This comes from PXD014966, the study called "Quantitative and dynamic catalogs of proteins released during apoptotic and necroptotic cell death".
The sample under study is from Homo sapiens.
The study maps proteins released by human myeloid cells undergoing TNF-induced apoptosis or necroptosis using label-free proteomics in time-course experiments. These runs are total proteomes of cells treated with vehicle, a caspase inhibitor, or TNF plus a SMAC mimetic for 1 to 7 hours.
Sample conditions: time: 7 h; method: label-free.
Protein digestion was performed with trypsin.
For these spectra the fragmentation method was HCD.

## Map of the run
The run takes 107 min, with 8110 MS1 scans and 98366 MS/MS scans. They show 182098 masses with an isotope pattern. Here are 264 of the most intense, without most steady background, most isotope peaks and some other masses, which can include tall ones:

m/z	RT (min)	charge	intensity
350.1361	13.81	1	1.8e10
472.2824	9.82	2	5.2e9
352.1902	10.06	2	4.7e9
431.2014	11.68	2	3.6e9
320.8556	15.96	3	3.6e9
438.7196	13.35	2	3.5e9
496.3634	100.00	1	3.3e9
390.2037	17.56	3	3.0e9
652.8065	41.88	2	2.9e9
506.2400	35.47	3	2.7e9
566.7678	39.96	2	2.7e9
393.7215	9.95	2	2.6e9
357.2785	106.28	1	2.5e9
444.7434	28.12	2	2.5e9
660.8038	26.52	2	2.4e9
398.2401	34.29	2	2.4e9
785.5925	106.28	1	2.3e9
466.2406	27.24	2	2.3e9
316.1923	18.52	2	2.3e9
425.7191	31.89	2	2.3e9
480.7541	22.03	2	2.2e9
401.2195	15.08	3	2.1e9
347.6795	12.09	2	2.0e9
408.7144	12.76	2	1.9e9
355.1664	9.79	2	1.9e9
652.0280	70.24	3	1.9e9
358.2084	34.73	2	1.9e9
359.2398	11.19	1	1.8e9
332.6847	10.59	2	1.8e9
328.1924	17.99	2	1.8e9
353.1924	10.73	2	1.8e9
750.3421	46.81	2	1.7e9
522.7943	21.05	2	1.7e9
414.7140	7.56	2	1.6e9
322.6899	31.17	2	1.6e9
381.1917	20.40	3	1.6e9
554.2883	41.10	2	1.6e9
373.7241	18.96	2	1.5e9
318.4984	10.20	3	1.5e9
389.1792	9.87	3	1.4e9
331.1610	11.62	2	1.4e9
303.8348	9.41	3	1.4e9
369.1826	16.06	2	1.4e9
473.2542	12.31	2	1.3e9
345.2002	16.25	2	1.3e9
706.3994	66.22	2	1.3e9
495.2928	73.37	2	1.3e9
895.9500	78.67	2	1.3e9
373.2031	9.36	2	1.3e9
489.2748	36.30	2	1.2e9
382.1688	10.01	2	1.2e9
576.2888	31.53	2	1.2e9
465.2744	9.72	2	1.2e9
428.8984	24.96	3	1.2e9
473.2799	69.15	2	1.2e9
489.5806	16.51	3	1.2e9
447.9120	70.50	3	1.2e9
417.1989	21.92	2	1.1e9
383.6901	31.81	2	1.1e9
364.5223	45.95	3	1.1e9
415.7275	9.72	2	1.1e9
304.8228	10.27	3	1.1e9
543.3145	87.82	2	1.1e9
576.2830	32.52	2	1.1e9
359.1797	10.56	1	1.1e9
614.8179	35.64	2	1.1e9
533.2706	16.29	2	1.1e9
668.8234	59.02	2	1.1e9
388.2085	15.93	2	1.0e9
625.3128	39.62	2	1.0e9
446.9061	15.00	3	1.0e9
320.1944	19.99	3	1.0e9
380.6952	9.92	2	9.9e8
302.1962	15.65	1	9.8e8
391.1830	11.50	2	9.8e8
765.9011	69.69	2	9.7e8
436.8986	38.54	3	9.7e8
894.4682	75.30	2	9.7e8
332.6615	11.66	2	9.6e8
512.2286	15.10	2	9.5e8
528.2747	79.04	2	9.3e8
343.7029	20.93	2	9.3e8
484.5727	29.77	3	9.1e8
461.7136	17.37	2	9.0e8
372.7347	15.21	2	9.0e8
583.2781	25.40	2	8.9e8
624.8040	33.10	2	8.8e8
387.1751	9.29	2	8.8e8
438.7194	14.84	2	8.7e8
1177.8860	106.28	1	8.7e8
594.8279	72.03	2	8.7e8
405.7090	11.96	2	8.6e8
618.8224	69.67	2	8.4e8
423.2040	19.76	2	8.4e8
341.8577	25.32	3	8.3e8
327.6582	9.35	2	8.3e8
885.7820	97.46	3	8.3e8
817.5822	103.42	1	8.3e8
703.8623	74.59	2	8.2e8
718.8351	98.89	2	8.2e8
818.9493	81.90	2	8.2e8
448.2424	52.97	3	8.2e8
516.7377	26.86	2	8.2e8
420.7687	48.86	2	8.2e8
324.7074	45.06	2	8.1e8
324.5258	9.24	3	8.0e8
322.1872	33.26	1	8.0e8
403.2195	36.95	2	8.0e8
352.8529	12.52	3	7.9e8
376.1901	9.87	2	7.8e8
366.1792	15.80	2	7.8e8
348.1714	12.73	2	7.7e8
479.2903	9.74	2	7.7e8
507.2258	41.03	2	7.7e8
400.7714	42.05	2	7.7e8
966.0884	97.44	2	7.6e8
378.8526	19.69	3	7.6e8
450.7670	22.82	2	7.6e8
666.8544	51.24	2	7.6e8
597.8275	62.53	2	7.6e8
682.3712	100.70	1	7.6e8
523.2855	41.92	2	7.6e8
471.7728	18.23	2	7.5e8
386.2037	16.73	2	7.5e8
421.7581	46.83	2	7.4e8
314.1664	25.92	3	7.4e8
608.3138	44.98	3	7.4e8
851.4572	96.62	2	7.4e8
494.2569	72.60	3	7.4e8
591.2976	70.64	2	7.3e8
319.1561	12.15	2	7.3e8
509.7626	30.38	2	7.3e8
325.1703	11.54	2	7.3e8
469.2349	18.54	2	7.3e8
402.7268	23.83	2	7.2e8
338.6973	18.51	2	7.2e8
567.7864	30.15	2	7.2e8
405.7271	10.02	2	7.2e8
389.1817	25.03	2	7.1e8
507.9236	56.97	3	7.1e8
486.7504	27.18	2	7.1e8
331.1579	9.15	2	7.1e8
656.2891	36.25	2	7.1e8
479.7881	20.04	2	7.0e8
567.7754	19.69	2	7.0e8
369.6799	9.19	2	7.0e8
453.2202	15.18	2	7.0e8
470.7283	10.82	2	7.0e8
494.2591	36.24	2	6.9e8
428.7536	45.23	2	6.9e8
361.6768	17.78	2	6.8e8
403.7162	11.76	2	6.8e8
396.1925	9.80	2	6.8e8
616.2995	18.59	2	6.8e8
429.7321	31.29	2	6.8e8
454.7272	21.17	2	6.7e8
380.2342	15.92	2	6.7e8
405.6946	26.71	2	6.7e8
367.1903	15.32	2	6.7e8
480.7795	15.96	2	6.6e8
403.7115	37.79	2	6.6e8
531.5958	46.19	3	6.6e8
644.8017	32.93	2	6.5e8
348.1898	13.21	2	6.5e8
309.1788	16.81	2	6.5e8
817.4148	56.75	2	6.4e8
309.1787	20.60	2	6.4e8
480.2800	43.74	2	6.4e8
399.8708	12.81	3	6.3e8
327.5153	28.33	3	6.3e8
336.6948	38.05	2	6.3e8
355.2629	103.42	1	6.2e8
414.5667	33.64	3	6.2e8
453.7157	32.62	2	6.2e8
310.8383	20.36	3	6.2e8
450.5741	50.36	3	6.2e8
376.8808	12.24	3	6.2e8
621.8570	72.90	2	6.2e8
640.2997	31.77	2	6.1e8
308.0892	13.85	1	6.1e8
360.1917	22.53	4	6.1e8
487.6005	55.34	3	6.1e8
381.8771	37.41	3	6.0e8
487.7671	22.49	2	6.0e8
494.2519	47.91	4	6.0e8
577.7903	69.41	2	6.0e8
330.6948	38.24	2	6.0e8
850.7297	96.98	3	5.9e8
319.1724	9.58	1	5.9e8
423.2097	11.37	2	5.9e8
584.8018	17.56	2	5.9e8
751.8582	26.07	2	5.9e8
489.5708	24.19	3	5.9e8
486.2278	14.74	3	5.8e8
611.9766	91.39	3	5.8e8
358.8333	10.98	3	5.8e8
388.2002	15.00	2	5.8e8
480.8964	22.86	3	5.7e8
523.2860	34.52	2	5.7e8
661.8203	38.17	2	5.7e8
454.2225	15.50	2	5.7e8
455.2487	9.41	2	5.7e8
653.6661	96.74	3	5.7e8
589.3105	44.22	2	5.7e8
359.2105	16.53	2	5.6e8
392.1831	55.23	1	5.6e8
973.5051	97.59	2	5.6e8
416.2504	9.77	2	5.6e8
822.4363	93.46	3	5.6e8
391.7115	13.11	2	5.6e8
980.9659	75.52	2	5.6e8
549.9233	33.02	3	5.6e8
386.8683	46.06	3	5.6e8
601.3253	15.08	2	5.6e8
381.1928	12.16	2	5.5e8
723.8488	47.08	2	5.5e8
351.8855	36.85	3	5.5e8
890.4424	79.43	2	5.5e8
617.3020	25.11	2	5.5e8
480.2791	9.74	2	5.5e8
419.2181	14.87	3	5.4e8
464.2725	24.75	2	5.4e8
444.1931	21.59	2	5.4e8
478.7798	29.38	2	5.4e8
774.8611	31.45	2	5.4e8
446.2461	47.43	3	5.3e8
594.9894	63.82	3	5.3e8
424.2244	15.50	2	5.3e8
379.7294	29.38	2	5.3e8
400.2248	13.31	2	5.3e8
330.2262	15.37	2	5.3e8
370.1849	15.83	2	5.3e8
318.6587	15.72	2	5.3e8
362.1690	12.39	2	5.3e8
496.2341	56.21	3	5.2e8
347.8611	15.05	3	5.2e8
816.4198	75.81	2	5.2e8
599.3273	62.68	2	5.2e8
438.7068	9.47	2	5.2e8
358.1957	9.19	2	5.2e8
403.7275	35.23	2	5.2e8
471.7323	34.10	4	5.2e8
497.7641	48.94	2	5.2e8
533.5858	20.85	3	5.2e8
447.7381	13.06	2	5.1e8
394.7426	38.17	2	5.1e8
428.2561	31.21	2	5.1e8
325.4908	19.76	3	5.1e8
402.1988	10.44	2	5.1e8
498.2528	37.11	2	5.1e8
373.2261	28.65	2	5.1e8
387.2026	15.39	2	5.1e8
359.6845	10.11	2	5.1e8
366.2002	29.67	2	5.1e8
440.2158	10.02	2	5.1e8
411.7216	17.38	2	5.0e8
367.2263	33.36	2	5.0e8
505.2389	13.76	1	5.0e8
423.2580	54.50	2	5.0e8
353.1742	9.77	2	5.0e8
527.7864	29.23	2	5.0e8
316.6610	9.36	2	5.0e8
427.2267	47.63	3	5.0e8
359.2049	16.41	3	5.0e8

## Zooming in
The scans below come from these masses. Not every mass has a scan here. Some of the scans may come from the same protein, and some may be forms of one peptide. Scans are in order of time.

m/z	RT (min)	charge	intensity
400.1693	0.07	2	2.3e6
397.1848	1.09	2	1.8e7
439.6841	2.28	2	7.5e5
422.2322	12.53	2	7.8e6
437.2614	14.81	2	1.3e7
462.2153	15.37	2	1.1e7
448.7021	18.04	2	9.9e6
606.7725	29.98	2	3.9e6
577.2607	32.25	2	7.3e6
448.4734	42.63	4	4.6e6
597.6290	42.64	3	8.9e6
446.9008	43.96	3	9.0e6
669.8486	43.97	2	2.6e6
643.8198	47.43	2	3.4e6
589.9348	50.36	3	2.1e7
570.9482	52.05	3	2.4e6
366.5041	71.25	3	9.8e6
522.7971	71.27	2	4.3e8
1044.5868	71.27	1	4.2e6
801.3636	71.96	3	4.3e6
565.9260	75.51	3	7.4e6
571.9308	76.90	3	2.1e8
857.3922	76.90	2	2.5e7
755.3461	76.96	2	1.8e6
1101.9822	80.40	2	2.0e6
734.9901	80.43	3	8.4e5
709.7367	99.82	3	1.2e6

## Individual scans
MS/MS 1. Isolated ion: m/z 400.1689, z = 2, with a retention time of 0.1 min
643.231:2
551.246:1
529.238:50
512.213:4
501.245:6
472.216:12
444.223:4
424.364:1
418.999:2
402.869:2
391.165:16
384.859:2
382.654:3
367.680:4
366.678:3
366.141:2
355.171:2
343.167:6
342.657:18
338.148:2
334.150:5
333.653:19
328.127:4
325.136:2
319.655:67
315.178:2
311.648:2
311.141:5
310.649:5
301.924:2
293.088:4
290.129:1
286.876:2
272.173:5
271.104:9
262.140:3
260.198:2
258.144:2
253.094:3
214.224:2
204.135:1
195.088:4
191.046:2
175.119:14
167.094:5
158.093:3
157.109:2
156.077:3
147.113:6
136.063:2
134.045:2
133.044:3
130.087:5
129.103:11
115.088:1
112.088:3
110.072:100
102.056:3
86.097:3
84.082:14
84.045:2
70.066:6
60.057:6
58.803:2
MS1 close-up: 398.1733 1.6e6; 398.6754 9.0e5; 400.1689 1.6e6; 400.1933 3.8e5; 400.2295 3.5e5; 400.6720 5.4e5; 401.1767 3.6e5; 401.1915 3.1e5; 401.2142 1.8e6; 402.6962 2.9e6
Putative peptide: RGEEGHD - 98%
From: Heterogeneous nuclear ribonucleoprotein A3 (HNRNPA3, P51991)
Fragment assignments: imm(H) at 110.072, b5 at 529.238, b6^2 at 333.653, p-H2O^2 at 391.165, b4 at 472.216, y2 at 271.104, a5 at 501.245, internal-GH-CO at 167.094, internal-GH at 195.088, b5-NH3 at 512.213, y3 at 328.127, a4 at 444.223, imm(R-NH3) at 112.088, imm(E) at 102.056, y2-H2O at 253.094, y1 at 134.045, a3 at 315.178, imm(E-H2O) at 84.045, b6-NH3^2 at 325.136, y6 at 643.231

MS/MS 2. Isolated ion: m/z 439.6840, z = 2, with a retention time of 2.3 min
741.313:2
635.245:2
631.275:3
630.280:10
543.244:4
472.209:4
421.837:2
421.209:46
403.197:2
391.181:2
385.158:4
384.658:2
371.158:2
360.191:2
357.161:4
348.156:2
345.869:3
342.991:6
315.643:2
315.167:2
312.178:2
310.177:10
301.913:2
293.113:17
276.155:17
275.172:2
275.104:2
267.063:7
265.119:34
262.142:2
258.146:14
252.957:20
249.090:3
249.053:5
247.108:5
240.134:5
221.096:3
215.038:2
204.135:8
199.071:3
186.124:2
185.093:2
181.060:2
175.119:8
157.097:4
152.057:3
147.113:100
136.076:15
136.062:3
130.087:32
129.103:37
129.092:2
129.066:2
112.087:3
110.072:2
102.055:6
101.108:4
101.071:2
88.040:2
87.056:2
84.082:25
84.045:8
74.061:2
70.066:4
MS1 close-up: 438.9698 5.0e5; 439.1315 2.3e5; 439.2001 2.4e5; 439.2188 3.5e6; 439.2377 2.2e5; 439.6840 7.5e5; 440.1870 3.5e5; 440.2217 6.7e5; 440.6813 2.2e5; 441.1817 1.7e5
Putative peptide: M(+15.99)TSAC(+57.02)HR - 90%
From: Mitochondrial import inner membrane translocase subunit Tim10 (TIMM10, P62072)
Fragment assignments: y5 at 630.280, y1 at 175.119, y6-H2O^2 at 357.161, y4 at 543.244, y3 at 472.209, imm(R-NH3) at 112.087, b2 at 249.090, a2 at 221.096, imm(T) at 74.061, y5^2 at 315.643, imm(H) at 110.072, y2 at 312.178, b2-CH4SO at 185.093

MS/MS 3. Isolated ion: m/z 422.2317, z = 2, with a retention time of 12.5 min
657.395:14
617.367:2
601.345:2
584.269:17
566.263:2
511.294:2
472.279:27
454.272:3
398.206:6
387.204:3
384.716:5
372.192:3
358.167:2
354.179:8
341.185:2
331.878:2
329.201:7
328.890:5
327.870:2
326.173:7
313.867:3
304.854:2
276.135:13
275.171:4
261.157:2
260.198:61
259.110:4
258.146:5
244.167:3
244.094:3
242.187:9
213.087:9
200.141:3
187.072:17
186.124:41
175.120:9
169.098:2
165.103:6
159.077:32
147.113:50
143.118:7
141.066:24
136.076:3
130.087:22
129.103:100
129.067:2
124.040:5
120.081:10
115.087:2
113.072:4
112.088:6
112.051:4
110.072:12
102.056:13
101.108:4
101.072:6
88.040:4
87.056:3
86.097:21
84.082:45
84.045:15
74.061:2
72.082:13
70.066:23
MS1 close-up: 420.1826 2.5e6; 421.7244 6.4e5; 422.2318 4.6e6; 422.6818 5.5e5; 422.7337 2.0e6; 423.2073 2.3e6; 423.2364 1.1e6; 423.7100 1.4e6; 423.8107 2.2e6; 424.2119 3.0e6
Putative peptide: GEGKPDLK - 99%
From: Formin-binding protein 1 (FNBP1, Q96RU3)
Fragment assignments: y1-H2O at 129.103, y2 at 260.198, y1 at 147.113, imm(K-NH3) at 84.082, internal-GK at 186.124, a2 at 159.077, y4 at 472.279, imm(P) at 70.066, y1-NH3 at 130.087, imm(L/I) at 86.097, b6 at 584.269, b2 at 187.072, imm(E-H2O) at 84.045, y6 at 657.395, imm(E) at 102.056, internal-PD at 213.087, y2-H2O at 242.187, b4-H2O at 354.179, internal-PDL at 326.173, y6^2 at 329.201, internal-GKPD at 398.206, y7-H2O^2 at 384.716, imm(D) at 88.040, imm(K) at 101.108, y4-H2O at 454.272, b3 at 244.094, b4 at 372.192, internal-KPD at 341.185, b6-H2O at 566.263

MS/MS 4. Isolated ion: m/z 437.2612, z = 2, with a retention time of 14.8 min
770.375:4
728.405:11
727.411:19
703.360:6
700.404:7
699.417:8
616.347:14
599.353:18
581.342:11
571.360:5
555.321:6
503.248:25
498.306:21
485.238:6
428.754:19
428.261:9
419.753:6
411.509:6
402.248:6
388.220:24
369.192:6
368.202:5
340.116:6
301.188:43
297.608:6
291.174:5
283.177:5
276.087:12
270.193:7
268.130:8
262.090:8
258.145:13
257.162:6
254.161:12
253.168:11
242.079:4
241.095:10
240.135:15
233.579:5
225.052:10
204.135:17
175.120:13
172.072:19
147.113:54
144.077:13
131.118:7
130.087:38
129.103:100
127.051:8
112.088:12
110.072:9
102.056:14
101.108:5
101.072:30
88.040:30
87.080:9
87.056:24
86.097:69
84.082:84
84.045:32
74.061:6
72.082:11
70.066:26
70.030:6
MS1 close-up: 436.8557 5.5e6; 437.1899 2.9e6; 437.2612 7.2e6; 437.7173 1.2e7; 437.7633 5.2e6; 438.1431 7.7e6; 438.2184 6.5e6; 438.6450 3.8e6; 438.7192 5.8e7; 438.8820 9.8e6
Putative peptide: LRVETQK - 95%
From: Formin-binding protein 1 (FNBP1, Q96RU3)
Fragment assignments: y1-H2O at 129.103, imm(K-NH3) at 84.082, imm(L/I) at 86.097, y1 at 147.113, y1-NH3 at 130.087, imm(E-H2O) at 84.045, imm(Q) at 101.072, b4 at 498.306, p-NH3^2 at 428.754, b6 at 727.411, b5 at 599.353, imm(E) at 102.056, y2-NH3 at 258.145, imm(R-NH3) at 112.088, imm(V) at 72.082, b2-NH3 at 253.168, b5-H2O at 581.342, p-H2O^2 at 428.261, a6 at 699.417, b2 at 270.193, imm(T) at 74.061, y2-H2O at 257.162, a5 at 571.360, b5-H2O^2 at 291.174, imm(K) at 101.108
Likely interfering peptide: NGSLDSPGK (2+), giving b2 at 172.072, y2 at 204.135, y3 at 301.188, y4 at 388.220, y5 at 503.248, y7 at 703.360

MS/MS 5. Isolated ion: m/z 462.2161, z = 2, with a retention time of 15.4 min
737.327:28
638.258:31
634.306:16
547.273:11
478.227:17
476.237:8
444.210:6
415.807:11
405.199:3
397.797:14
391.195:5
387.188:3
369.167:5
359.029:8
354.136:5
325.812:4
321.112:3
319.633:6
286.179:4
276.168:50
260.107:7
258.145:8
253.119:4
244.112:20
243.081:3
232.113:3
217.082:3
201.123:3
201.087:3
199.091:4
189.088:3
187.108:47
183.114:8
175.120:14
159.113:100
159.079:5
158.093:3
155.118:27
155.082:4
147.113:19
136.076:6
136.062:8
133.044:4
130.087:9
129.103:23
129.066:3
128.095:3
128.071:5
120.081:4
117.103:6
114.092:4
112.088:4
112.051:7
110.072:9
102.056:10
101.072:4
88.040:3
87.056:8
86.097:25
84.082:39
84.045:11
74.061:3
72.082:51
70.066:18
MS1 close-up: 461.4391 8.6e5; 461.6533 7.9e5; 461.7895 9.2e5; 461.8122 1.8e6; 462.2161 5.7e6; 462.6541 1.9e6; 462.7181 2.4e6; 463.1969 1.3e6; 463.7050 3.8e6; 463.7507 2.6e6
Putative peptide: SVVC(+57.02)SDTR - 99%
From: STING ER exit protein (STEEP1, Q9H5V9)
Fragment assignments: a2 at 159.113, imm(V) at 72.082, y2 at 276.168, b2 at 187.108, y5 at 638.258, y6 at 737.327, y4 at 478.227, y1 at 175.120, internal-VC(+57.02) at 260.107, y5^2 at 319.633, y3 at 391.195, y6^2 at 369.167, imm(R-NH3) at 112.088, imm(C(cam)) at 133.044, b3 at 286.179, imm(D) at 88.040, y1-NH3 at 158.093, internal-DT at 217.082, internal-DT-CO at 189.088, internal-VC(+57.02)-CO at 232.113, imm(T) at 74.061

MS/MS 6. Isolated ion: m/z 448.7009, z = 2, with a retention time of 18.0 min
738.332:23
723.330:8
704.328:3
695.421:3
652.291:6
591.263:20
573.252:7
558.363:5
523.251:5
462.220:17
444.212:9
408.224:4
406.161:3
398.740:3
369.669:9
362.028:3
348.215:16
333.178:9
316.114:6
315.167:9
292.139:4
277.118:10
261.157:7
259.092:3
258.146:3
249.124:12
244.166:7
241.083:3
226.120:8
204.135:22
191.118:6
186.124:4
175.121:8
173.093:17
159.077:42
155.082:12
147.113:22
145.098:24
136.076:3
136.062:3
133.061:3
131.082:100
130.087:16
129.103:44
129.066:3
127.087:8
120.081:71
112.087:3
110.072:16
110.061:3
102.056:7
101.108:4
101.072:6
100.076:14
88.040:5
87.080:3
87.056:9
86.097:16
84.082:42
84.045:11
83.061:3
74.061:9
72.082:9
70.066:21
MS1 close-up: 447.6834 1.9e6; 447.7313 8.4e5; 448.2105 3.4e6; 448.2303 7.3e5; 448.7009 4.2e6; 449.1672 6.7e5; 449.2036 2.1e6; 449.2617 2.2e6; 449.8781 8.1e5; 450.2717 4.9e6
Putative peptide: SAFEEEGK - 90%
From: Rab3 GTPase-activating protein catalytic subunit (RAB3GAP1, Q15042)
Fragment assignments: a2 at 131.082, imm(F) at 120.081, y1-H2O at 129.103, b2 at 159.077, imm(K-NH3) at 84.082, y6 at 738.332, y1 at 147.113, y2 at 204.135, y5 at 591.263, y4 at 462.220, y1-NH3 at 130.087, internal-FE-CO at 249.124, imm(E-H2O) at 84.045, internal-FE at 277.118, y6^2 at 369.669, y4-H2O at 444.212, y3-H2O at 315.167, y3 at 333.178, y5-H2O at 573.252, imm(E) at 102.056, internal-EEG at 316.114, y2-H2O at 186.124, imm(K) at 101.108, internal-FEE at 406.161, internal-EE at 259.092, internal-EE-H2O at 241.083

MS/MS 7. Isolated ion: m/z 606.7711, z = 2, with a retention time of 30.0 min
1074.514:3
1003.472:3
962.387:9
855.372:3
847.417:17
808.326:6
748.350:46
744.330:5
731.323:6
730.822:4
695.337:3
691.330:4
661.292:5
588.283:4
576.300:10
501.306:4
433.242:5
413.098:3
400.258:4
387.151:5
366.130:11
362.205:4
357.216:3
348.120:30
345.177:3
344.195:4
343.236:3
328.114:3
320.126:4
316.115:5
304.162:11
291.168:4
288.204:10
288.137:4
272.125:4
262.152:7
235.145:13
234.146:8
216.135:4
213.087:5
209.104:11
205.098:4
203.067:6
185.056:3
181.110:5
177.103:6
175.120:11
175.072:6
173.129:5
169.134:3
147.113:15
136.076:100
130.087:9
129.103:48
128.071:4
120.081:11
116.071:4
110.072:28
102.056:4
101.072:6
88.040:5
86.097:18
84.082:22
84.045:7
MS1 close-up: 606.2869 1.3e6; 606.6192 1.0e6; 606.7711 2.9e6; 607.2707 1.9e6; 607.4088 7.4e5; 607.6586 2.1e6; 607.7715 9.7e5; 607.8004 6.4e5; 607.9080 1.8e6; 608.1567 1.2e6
Putative peptide: GFTVM(+15.99)NENER - 90%
From: Choline-phosphate cytidylyltransferase A (PCYT1A, P49585)
Fragment assignments: y1 at 175.120, imm(F) at 120.081, y2 at 304.162, imm(E-H2O) at 84.045, y6 at 808.326, a2 at 177.103, y6-CH4SO at 744.330, y5 at 661.292, b3-H2O at 288.137, imm(E) at 102.056, b2 at 205.098

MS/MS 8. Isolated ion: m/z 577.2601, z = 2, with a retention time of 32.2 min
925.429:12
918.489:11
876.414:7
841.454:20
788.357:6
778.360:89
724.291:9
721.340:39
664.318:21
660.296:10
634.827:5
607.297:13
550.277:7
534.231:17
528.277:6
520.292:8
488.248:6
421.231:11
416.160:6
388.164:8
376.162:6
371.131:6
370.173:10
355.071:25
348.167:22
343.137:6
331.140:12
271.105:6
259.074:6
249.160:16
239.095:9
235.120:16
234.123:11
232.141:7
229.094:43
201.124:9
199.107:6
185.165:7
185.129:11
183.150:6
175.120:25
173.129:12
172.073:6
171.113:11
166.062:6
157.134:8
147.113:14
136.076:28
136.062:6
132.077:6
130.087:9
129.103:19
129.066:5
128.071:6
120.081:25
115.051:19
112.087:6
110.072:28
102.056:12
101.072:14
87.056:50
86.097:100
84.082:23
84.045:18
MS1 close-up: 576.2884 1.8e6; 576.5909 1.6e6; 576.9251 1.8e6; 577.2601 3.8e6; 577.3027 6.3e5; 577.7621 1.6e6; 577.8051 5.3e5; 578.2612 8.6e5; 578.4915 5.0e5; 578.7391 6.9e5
Putative peptide: GGNFGGGGGNFGR - 99%
From: Heterogeneous nuclear ribonucleoprotein A3 (HNRNPA3, P51991)
Fragment assignments: y9 at 778.360, a2 at 87.056, b3 at 229.094, y8 at 721.340, imm(F) at 120.081, y1 at 175.120, a4 at 348.167, y7 at 664.318, b2 at 115.051, y6 at 607.297, y10 at 925.429, y2 at 232.141, y5 at 550.277, b4 at 376.162, internal-GGG at 172.073, imm(R-NH3) at 112.087, b5-NH3 at 416.160

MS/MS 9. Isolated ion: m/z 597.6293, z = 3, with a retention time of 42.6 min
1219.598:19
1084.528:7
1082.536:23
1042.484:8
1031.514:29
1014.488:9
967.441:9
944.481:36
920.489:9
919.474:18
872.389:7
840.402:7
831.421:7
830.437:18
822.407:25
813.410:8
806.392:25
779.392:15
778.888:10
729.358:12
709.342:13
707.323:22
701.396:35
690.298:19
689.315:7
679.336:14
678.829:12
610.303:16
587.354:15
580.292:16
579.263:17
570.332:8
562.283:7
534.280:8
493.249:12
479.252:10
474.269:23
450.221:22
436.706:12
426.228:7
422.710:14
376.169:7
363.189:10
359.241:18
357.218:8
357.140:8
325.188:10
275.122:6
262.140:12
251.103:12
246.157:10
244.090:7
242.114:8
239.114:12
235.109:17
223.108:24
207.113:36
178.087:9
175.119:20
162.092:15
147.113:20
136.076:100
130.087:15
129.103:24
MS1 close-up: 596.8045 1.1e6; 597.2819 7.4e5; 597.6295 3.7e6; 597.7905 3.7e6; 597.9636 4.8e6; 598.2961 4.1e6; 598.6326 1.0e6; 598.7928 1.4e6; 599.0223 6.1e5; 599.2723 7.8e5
Putative peptide: FSVTHHYLVQESTDK - 99%
From: Rab3 GTPase-activating protein catalytic subunit (RAB3GAP1, Q15042)
Fragment assignments: imm(Y) at 136.076, a2 at 207.113, y14^2 at 822.407, y7 at 806.392, y1-H2O at 129.103, y9 at 1082.536, y6 at 707.323, y4 at 450.221, y1 at 147.113, y6-NH3 at 690.298, y10 at 1219.598, y8 at 919.474, b2 at 235.109, y5 at 579.263, y10^2 at 610.303, y13^2+i at 779.392, y1-NH3 at 130.087, y11^2+i at 679.336, b6 at 709.342, internal-TH at 239.114, b7^2 at 436.706, y11^2 at 678.829, y2 at 262.140, y12^2 at 729.358, b8^2 at 493.249, y13^2 at 778.888, y3 at 363.189, y6-H2O at 689.315
Likely interfering peptide: YSNENLDLAR (2+), giving y1 at 175.119, y2 at 246.157, b2 at 251.103, y3 at 359.241, y4 at 474.269, y5 at 587.354, y6 at 701.396, y7 at 830.437, y8 at 944.481, y9 at 1031.514

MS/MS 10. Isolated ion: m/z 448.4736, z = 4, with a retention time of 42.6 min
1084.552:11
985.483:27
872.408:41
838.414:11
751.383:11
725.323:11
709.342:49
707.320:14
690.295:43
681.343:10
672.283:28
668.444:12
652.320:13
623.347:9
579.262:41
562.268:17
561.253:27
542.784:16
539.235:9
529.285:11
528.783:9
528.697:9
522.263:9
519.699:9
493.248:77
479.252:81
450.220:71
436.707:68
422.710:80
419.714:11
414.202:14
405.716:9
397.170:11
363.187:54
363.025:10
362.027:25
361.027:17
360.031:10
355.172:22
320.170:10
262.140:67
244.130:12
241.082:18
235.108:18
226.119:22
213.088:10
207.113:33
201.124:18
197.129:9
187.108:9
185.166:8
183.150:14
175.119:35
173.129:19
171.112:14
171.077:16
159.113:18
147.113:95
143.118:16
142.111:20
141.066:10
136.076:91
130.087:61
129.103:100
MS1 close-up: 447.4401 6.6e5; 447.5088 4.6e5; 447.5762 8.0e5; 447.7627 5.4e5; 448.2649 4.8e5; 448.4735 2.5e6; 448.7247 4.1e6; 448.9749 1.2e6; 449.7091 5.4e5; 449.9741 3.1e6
The same neutral mass as scan 9, at another charge and at about the same time. Recurring here: that scan's b7^2, b8^2, y1, y2, y3, y4, y5 and y6.
Putative peptide: FSVTHHYLVQESTDK - 99%
From: Rab3 GTPase-activating protein catalytic subunit (RAB3GAP1, Q15042)
Fragment assignments: y1-H2O at 129.103, y1 at 147.113, imm(Y) at 136.076, b8^2 at 493.248, y4 at 450.220, b7^2 at 436.707, y2 at 262.140, y1-NH3 at 130.087, y3 at 363.187, b6 at 709.342, y6-NH3 at 690.295, b7 at 872.408, y5 at 579.262, a2 at 207.113, b8 at 985.483, y5-H2O at 561.253, b6^2 at 355.172, internal-VT-CO at 173.129, internal-SV-CO at 159.113, internal-VT at 201.124, b2 at 235.108, b9^2 at 542.784, y6 at 707.320, y2-H2O at 244.130, b9 at 1084.552, a6 at 681.343, internal-THHY at 539.235, internal-SV at 187.108

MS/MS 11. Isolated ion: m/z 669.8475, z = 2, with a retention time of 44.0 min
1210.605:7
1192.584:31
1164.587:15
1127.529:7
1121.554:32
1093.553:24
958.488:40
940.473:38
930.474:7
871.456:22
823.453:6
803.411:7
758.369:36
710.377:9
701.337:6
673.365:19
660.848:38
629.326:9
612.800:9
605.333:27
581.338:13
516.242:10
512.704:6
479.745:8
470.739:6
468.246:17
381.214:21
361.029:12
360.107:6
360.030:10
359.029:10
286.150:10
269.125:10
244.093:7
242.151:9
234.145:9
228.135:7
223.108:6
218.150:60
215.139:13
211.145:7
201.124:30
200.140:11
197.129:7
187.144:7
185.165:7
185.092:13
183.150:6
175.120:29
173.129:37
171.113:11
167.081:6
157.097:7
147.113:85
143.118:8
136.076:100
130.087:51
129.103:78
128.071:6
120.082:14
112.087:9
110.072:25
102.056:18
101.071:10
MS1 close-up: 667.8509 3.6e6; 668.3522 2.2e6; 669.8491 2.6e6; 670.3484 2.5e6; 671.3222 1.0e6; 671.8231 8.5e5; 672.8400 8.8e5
Putative peptide: ERTEIELSYAK - 99%
From: Formin-binding protein 1 (FNBP1, Q96RU3)
Fragment assignments: imm(Y) at 136.076, y1 at 147.113, y1-H2O at 129.103, y2 at 218.150, y1-NH3 at 130.087, b8 at 958.488, p-H2O^2 at 660.848, b8-H2O at 940.473, b6 at 758.369, b9 at 1121.554, b10 at 1192.584, y2-NH3 at 201.124, y10^2 at 605.333, a9 at 1093.553, b7 at 871.456, y3 at 381.214, a1 at 102.056, y4 at 468.246, a10 at 1164.587, y5 at 581.338, y2-H2O at 200.140, b2 at 286.150, b2-NH3 at 269.125, b4 at 516.242, y6 at 710.377, imm(R-NH3) at 112.087, b5 at 629.326, b8^2 at 479.745, y7 at 823.453, b8-H2O^2 at 470.739

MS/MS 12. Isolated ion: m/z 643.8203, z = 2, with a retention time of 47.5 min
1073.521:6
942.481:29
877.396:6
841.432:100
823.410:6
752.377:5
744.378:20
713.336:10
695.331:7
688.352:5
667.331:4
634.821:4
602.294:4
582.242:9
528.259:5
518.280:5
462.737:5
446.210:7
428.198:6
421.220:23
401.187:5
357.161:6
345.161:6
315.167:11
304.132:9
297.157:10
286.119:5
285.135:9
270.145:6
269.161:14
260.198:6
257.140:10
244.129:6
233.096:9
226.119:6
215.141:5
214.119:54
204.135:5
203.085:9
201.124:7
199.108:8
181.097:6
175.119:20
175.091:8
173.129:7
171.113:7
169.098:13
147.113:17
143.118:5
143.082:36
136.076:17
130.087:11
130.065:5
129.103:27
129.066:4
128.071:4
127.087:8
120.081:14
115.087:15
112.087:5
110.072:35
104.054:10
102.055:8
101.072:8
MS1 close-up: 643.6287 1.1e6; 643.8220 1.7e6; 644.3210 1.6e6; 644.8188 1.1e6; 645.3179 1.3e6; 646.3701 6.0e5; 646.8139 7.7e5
Putative peptide: AAAMTPPEEELK - 99%
From: Rab3 GTPase-activating protein catalytic subunit (RAB3GAP1, Q15042)
Fragment assignments: y7 at 841.432, b3 at 214.119, b2 at 143.082, y8 at 942.481, y1-H2O at 129.103, y7^2 at 421.220, y6 at 744.378, y1 at 147.113, a2 at 115.087, y1-NH3 at 130.087, imm(M) at 104.054, internal-AMT at 304.132, internal-AM at 203.085, internal-PPEEE at 582.242, internal-MT at 233.096, internal-TP at 199.108, imm(E) at 102.055, internal-AM-CO at 175.091, b5 at 446.210, internal-TP-CO at 171.113, internal-PPEEEL at 695.331, b5-H2O at 428.198, y9 at 1073.521, y2 at 260.198, internal-TP-H2O at 181.097, b4 at 345.161, y8-H2O^2 at 462.737, y9-H2O^2 at 528.259, y4 at 518.280, internal-AMTP at 401.187, p-H2O^2 at 634.821

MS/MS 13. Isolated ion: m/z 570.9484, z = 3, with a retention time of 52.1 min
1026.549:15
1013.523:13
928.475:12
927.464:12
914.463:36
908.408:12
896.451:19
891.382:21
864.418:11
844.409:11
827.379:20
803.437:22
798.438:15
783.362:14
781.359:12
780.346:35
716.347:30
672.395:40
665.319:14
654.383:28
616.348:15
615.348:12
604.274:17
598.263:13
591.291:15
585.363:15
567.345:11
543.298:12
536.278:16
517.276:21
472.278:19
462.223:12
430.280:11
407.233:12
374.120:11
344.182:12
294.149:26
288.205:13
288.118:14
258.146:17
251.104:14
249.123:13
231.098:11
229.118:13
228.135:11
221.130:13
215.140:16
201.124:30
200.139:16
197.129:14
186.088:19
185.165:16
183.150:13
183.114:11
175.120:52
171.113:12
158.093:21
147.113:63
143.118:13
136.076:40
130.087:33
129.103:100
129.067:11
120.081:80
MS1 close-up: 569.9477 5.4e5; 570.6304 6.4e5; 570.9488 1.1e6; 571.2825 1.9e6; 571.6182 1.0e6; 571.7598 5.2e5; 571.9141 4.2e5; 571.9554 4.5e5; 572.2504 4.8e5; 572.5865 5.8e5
Putative peptide: KLTELSMQDEELM(+15.99)K - 99%
From: Mitochondrial import inner membrane translocase subunit Tim10 (TIMM10, P62072)
Fragment assignments: y1-H2O at 129.103, y1 at 147.113, b6 at 672.395, b8-NH3 at 914.463, y6 at 780.346, y1-NH3 at 130.087, y6-CH4SO at 716.347, b6-H2O at 654.383, y2 at 294.149, b7 at 803.437, y7-NH3 at 891.382, b4 at 472.278, y4 at 536.278, b5 at 585.363, y5 at 665.319, y13-NH3^2 at 783.362, y3 at 407.233, y7 at 908.408, internal-LTE at 344.182, internal-DEE at 374.120, y7-CH4SO at 844.409

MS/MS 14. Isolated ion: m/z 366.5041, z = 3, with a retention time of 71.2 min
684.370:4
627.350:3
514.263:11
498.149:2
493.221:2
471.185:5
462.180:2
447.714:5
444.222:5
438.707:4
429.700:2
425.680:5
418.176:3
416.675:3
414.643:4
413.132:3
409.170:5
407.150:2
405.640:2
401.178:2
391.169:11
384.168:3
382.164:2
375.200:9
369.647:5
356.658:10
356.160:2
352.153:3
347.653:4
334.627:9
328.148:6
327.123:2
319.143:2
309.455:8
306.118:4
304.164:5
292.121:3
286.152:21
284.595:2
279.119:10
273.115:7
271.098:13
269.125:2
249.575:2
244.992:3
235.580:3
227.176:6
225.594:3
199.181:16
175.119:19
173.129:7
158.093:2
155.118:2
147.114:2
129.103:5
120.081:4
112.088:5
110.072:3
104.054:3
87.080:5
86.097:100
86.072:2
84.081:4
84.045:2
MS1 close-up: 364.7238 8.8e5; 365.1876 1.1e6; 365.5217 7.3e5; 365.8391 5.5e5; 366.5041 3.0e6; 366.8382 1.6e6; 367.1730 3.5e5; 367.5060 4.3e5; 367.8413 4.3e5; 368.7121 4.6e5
Putative peptide: unassigned

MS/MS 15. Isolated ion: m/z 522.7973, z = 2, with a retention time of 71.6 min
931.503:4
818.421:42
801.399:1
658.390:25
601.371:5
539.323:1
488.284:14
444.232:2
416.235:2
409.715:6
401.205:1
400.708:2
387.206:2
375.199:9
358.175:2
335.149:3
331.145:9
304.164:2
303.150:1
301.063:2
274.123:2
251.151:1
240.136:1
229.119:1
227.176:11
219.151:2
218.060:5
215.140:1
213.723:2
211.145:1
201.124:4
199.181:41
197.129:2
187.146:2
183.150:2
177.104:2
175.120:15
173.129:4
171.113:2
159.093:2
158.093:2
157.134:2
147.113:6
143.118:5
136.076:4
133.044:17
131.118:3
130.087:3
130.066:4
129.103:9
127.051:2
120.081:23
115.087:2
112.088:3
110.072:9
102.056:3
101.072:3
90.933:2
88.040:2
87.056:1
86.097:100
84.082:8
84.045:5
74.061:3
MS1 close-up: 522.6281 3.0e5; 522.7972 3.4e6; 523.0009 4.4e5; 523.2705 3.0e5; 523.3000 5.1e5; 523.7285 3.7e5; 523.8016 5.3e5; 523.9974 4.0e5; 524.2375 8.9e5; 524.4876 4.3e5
Putative peptide: LLC(+57.02)GLLAER - 99%
From: Macrophage migration inhibitory factor (MIF, P14174)
Fragment assignments: imm(L/I) at 86.097, y7 at 818.421, a2 at 199.181, y6 at 658.390, imm(C(cam)) at 133.044, y1 at 175.120, y4 at 488.284, b2 at 227.176, internal-LC(+57.02)G at 331.145, y3 at 375.199, y7^2 at 409.715, internal-C(+57.02)G at 218.060, imm(E-H2O) at 84.045, y5 at 601.371, internal-GL-CO at 143.118, y8 at 931.503, imm(E) at 102.056, imm(R-NH3) at 112.088, y7-H2O^2 at 400.708, internal-GL at 171.113, internal-LC(+57.02) at 274.123, b3 at 387.206, b4 at 444.232, y2 at 304.164, y1-NH3 at 158.093, y3-NH3 at 358.175, a4 at 416.235, y7-NH3 at 801.399, y7-NH3^2 at 401.205

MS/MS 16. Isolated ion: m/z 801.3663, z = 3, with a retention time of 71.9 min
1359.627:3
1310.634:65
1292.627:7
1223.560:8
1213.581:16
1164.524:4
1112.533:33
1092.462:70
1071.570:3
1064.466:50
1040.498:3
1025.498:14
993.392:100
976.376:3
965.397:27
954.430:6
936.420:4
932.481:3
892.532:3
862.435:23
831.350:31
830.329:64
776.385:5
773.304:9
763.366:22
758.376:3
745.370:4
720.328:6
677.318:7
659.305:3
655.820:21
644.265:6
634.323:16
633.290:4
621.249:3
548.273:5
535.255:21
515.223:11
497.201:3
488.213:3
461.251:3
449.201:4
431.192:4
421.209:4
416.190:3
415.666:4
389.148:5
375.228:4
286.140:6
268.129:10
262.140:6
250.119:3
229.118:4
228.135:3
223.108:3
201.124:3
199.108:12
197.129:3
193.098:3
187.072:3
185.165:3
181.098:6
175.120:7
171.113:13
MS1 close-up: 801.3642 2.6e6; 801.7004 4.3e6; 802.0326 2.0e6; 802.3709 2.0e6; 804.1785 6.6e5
Putative peptide: RNEDEEGYVPTSYVEVC(+57.02)LDK - 99%
From: Formin-binding protein 1 (FNBP1, Q96RU3)
Fragment assignments: b8 at 993.392, b9 at 1092.462, y11 at 1310.634, b7 at 830.329, a9 at 1064.466, y9 at 1112.533, a8 at 965.397, y7 at 862.435, y6 at 763.366, y11^2 at 655.820, y4 at 535.255, y5 at 634.323, y10 at 1213.581, y8 at 1025.498, internal-PT-CO at 171.113, internal-PT at 199.108, b4 at 515.223, y4^2 at 268.129, b6 at 773.304, y11-H2O at 1292.627, internal-PTSYVE at 677.318, internal-PT-H2O at 181.098, b5 at 644.265, y2 at 262.140, internal-PTS at 286.140, internal-PTSYV at 548.273, internal-EVC(+57.02) at 389.148, internal-EGYV at 449.201, b7^2 at 415.666, internal-VE at 229.118, y3 at 375.228, b8^2 at 497.201, internal-EG at 187.072, internal-VE-CO at 201.124, internal-VP at 197.129

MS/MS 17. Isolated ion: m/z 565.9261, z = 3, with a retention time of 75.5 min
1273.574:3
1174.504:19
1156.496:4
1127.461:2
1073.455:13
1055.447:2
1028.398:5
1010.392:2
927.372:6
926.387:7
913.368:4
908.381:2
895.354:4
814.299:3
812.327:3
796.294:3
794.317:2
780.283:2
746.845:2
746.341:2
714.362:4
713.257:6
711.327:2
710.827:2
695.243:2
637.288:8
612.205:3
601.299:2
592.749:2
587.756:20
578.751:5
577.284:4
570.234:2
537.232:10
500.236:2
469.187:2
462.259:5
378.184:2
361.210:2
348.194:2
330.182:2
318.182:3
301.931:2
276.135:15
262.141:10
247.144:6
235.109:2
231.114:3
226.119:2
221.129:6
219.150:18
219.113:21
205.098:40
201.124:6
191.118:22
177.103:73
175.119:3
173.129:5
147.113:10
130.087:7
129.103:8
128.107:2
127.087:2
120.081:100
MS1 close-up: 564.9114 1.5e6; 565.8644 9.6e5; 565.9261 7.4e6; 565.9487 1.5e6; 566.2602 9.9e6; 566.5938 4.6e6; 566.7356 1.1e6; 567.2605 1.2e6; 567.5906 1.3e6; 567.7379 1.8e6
Putative peptide: GFAFVTFD(-18.01)DHDTVDK - 45%; GFAFVTFDD(-18.01)HDTVDK - 45%
From: Heterogeneous nuclear ribonucleoprotein A3 (HNRNPA3, P51991)
Fragment assignments (first sequence): imm(F) at 120.081, a2 at 177.103, b2 at 205.098, internal-FA-CO at 191.118, internal-FA at 219.113, y10^2 at 587.756, y10 at 1174.504, internal-FV-CO at 219.150, b3 at 276.135, y9 at 1073.455, y2 at 262.141, y1 at 147.113, y9^2 at 537.232, y1-H2O at 129.103, y11^2 at 637.288, y8 at 926.387, y1-NH3 at 130.087, internal-VT at 201.124, internal-FV at 247.144, internal-VT-CO at 173.129, y4 at 462.259, y10-H2O^2 at 578.751, y5 at 577.284, y10-H2O at 1156.496, y11 at 1273.574, internal-AFV at 318.182, y12^2+i at 711.327, y13^2+i at 746.845, y12^2 at 710.827, y13^2 at 746.341, y9-H2O at 1055.447, internal-FVT at 348.194, y3 at 361.210, y8-H2O at 908.381, internal-FVT-H2O at 330.182

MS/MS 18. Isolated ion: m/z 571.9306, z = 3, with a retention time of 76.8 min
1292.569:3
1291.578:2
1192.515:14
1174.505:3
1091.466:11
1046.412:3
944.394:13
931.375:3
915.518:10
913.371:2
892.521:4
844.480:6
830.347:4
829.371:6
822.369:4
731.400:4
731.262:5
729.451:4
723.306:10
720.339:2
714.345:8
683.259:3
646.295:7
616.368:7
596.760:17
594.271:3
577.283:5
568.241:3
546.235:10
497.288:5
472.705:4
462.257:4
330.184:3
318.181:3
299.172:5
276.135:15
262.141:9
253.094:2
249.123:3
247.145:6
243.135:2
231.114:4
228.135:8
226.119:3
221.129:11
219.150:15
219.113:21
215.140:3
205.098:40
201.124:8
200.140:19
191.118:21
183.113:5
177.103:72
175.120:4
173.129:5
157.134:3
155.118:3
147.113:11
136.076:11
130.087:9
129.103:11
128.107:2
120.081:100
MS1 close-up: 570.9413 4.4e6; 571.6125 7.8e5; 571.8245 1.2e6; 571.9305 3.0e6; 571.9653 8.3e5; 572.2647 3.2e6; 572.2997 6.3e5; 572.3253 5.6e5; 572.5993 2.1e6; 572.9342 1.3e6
Putative peptide: GFAFVTFDDHDTVDK - 99%
From: Heterogeneous nuclear ribonucleoprotein A3 (HNRNPA3, P51991)
Fragment assignments: imm(F) at 120.081, a2 at 177.103, b2 at 205.098, internal-FA-CO at 191.118, internal-FA at 219.113, y10^2 at 596.760, internal-FV-CO at 219.150, b3 at 276.135, y10 at 1192.515, y8 at 944.394, y9 at 1091.466, y1 at 147.113, internal-TF-CO at 221.129, y1-H2O at 129.103, y9^2 at 546.235, y2 at 262.141, y1-NH3 at 130.087, y6 at 714.345, internal-VT at 201.124, y11^2 at 646.295, internal-FV at 247.145, y7 at 829.371, internal-VT-CO at 173.129, y5 at 577.283, internal-VT-H2O at 183.113, internal-TF-H2O at 231.114, y4 at 462.257, y8^2 at 472.705, internal-AFV at 318.181, internal-TF at 249.123, y10-H2O at 1174.505, internal-DH at 253.094, y11 at 1291.578

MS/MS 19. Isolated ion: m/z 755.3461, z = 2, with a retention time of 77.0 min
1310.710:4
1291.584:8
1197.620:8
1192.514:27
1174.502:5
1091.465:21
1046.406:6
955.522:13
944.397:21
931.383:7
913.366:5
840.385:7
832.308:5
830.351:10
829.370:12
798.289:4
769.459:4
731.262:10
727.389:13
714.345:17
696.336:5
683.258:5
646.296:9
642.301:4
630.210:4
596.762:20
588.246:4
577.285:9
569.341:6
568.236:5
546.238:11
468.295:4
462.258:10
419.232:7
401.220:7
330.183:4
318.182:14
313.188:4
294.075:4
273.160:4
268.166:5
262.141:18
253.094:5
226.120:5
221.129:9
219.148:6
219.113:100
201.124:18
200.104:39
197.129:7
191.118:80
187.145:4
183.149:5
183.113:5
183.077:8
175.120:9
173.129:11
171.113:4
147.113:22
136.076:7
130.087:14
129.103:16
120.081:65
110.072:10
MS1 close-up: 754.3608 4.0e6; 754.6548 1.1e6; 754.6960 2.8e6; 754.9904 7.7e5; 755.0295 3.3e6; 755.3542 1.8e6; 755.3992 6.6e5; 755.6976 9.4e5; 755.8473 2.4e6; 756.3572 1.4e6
Against scan 18, this peptide measures about 204.09 Da lighter. The peaks in common include that scan's y7, y8, y9, y9^2, y10, y10^2, y11 and y11^2.
Putative peptide: AFVTFDDHDTVDK - 99%
From: Heterogeneous nuclear ribonucleoprotein A3 (HNRNPA3, P51991)
Fragment assignments: b2 at 219.113, a2 at 191.118, imm(F) at 120.081, y10 at 1192.514, y1 at 147.113, y8 at 944.397, y9 at 1091.465, y10^2 at 596.762, internal-VT at 201.124, y2 at 262.141, y6 at 714.345, y1-H2O at 129.103, y1-NH3 at 130.087, b3 at 318.182, y7 at 829.370, internal-VT-CO at 173.129, y9^2 at 546.238, imm(H) at 110.072, y4 at 462.258, y5 at 577.285, y11^2 at 646.296, y11 at 1291.584, b4-H2O at 401.220, b4 at 419.232, y10-H2O at 1174.502, internal-VT-H2O at 183.113, y6-H2O at 696.336, internal-DH at 253.094, y10-NH3^2 at 588.246

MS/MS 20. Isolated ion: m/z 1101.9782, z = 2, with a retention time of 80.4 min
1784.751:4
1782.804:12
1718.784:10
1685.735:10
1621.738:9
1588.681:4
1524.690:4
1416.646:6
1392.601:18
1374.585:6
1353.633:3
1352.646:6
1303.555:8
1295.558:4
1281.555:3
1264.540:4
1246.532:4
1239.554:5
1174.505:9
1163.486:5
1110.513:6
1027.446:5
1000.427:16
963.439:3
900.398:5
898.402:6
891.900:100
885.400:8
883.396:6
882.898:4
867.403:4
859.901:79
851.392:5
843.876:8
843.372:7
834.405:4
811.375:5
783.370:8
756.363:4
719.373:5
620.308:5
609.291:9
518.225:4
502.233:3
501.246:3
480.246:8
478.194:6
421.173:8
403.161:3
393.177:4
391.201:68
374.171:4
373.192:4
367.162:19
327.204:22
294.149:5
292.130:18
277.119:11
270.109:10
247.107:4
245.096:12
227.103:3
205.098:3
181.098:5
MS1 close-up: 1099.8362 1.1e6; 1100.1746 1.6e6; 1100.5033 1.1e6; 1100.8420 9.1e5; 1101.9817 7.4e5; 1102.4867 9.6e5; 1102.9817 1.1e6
Putative peptide: SGFEPPGDIEFEDYTQPM(+15.99)K - 99%
From: Formin-binding protein 1 (FNBP1, Q96RU3)
Fragment assignments: y15^2 at 891.900, y15-CH4SO^2 at 859.901, y3 at 391.201, y3-CH4SO at 327.204, internal-PPGD at 367.162, b3 at 292.130, y15 at 1782.804, internal-PM(+15.99) at 245.096, y2-NH3 at 277.119, y14 at 1685.735, internal-PGD at 270.109, y15-CH4SO at 1718.784, internal-PPGDIE at 609.291, y14-CH4SO at 1621.738, y9 at 1174.505, y14^2+i at 843.876, internal-PPGDI at 480.246, y6 at 783.370, b4 at 421.173, y10 at 1303.555, y14^2 at 843.372, y9-CH4SO at 1110.513, y11 at 1416.646, y11-CH4SO at 1352.646, y7 at 898.402, y15-NH3^2 at 883.396, y8 at 1027.446, y10-CH4SO at 1239.554, y14-CH4SO^2 at 811.375, y6-CH4SO at 719.373, y2 at 294.149, y5 at 620.308, y7-CH4SO at 834.405, y3-NH3 at 374.171, y13-CH4SO at 1524.690, y13 at 1588.681, b5 at 518.225, a4 at 393.177, y3-H2O at 373.192, y15-H2O^2 at 882.898, y4-NH3 at 502.233, y4-H2O at 501.246, y8-CH4SO at 963.439, internal-EP at 227.103, internal-GF at 205.098, b4-H2O at 403.161

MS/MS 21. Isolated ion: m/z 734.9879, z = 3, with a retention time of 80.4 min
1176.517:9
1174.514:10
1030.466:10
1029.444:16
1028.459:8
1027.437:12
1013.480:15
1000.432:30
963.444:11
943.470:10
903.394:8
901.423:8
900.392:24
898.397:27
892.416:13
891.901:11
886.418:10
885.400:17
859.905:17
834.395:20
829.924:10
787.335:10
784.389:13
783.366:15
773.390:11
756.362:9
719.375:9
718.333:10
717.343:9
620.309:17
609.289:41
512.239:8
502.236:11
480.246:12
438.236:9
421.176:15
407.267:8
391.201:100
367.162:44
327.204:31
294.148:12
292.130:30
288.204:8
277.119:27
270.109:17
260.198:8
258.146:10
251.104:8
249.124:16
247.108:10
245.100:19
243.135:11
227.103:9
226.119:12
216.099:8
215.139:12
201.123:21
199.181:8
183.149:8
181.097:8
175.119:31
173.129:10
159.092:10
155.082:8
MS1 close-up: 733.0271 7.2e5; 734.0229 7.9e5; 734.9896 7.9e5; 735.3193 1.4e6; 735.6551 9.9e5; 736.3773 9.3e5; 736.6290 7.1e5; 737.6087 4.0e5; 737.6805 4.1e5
Same neutral mass as scan 20, at another charge and at about the same time. The peaks in common include that scan's y2, y3, y5, y6, y7, y8, y9 and y15^2.
Putative peptide: SGFEPPGDIEFEDYTQPM(+15.99)K - 99%
From: Formin-binding protein 1 (FNBP1, Q96RU3)
Fragment assignments: y3 at 391.201, internal-PPGD at 367.162, internal-PPGDIE at 609.289, y3-CH4SO at 327.204, b3 at 292.130, y2-NH3 at 277.119, y7 at 898.397, b9 at 900.392, y7-CH4SO at 834.395, internal-PGD at 270.109, y15-CH4SO^2 at 859.905, y5 at 620.309, b10 at 1029.444, y6 at 783.366, b4 at 421.176, y8 at 1027.437, internal-PPGDI at 480.246, y2 at 294.148, y4-NH3 at 502.236, y15^2 at 891.901, y8-CH4SO at 963.444, b8 at 787.335, y9 at 1174.514, b11 at 1176.517, y6-CH4SO at 719.375, internal-PGDIE at 512.239

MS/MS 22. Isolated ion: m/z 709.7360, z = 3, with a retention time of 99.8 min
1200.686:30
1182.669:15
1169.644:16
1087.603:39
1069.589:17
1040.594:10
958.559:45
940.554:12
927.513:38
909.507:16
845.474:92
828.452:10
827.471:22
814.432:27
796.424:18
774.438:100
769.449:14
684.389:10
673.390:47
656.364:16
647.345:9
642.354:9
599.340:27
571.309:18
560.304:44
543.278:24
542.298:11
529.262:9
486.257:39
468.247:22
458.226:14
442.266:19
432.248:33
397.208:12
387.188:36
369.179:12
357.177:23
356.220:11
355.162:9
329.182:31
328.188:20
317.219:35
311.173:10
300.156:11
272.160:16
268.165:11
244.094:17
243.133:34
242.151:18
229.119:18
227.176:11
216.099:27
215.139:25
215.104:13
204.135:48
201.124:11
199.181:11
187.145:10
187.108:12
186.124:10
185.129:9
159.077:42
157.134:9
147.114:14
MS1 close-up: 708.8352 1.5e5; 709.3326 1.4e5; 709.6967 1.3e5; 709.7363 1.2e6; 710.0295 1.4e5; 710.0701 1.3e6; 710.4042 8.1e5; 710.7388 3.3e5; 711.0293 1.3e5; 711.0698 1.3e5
Putative peptide: SALDVLSQILELATLQDIGK - 99%
From: Huntingtin (HTT, P42858)
Fragment assignments: y7 at 774.438, y8 at 845.474, y2 at 204.135, y6 at 673.390, y9 at 958.559, y5 at 560.304, b2 at 159.077, b5 at 486.257, y10 at 1087.603, b9 at 927.513, b4 at 387.188, y3 at 317.219, internal-LE at 243.133, y4 at 432.248, internal-LSQ at 329.182, y11 at 1200.686, internal-SQ at 216.099, b8 at 814.432, b6 at 599.340, internal-TL at 215.139, y5-NH3 at 543.278, internal-LQD at 357.177, b5-H2O at 468.247, y8-H2O at 827.471, internal-LDV at 328.188, internal-LSQI at 442.266, internal-QI at 242.151, internal-LD at 229.119, b8-H2O at 796.424, y10-H2O at 1069.589, internal-QD at 244.094, y6-NH3 at 656.364, b11 at 1169.644, b9-H2O at 909.507, b3 at 272.160, y11-H2O at 1182.669, internal-TLQD at 458.226, y1 at 147.114, internal-DV at 215.104, y9-H2O at 940.554, y2-NH3 at 187.108, b4-H2O at 369.179, internal-IL at 227.176, internal-LS at 201.124, y5-H2O at 542.298, internal-ALD at 300.156, internal-IL-CO at 199.181, internal-ILE at 356.220, b10 at 1040.594, y8-NH3 at 828.452, y2-H2O at 186.124, internal-LSQ-H2O at 311.173, internal-TL-CO at 187.145, internal-AL-CO at 157.134, internal-AL at 185.129

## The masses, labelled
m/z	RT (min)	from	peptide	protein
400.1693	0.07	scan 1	RGEEGHD	HNRNPA3
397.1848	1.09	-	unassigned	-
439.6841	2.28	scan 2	M(+15.99)TSAC(+57.02)HR	TIMM10
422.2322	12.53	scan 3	GEGKPDLK	FNBP1
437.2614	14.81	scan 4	LRVETQK	FNBP1
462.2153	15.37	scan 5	SVVC(+57.02)SDTR	STEEP1
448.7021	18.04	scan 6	SAFEEEGK	RAB3GAP1
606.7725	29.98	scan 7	GFTVM(+15.99)NENER	PCYT1A
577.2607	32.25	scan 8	GGNFGGGGGNFGR	HNRNPA3
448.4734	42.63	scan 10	FSVTHHYLVQESTDK	RAB3GAP1
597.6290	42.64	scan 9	FSVTHHYLVQESTDK	RAB3GAP1
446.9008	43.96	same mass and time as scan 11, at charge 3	ERTEIELSYAK	FNBP1
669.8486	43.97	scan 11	ERTEIELSYAK	FNBP1
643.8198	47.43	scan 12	AAAMTPPEEELK	RAB3GAP1
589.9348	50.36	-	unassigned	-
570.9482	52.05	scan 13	KLTELSMQDEELM(+15.99)K	TIMM10
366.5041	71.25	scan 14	unassigned	-
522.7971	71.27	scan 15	LLC(+57.02)GLLAER	MIF
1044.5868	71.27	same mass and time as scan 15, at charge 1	LLC(+57.02)GLLAER	MIF
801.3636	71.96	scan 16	RNEDEEGYVPTSYVEVC(+57.02)LDK	FNBP1
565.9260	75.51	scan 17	GFAFVTFD(-18.01)DHDTVDK (site uncertain)	HNRNPA3
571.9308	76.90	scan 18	GFAFVTFDDHDTVDK	HNRNPA3
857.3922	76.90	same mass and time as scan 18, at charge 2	GFAFVTFDDHDTVDK	HNRNPA3
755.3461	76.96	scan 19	AFVTFDDHDTVDK	HNRNPA3
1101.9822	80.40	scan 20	SGFEPPGDIEFEDYTQPM(+15.99)K	FNBP1
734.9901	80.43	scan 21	SGFEPPGDIEFEDYTQPM(+15.99)K	FNBP1
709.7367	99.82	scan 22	SALDVLSQILELATLQDIGK	HTT

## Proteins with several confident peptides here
- Scans 1, 8, 17, 18 and 19: 4 peptides of Heterogeneous nuclear ribonucleoprotein A3 (HNRNPA3, P51991). These scans cover residues 21-27, 168-182 and 227-239 of its 378 residues.
- Scans 2 and 13: 2 peptides of Mitochondrial import inner membrane translocase subunit Tim10 (TIMM10, P62072). These scans cover residues 25-31 and 68-81 of its 90 residues.
- Scans 3, 4, 11, 16, 20 and 21: 5 peptides of Formin-binding protein 1 (FNBP1, Q96RU3). These scans cover residues 34-44, 274-292, 305-312, 468-474 and 593-612 of its 617 residues.
- Scans 6, 9, 10 and 12: 3 peptides of Rab3 GTPase-activating protein catalytic subunit (RAB3GAP1, Q15042). These scans cover residues 72-86, 348-355 and 904-915 of its 981 residues.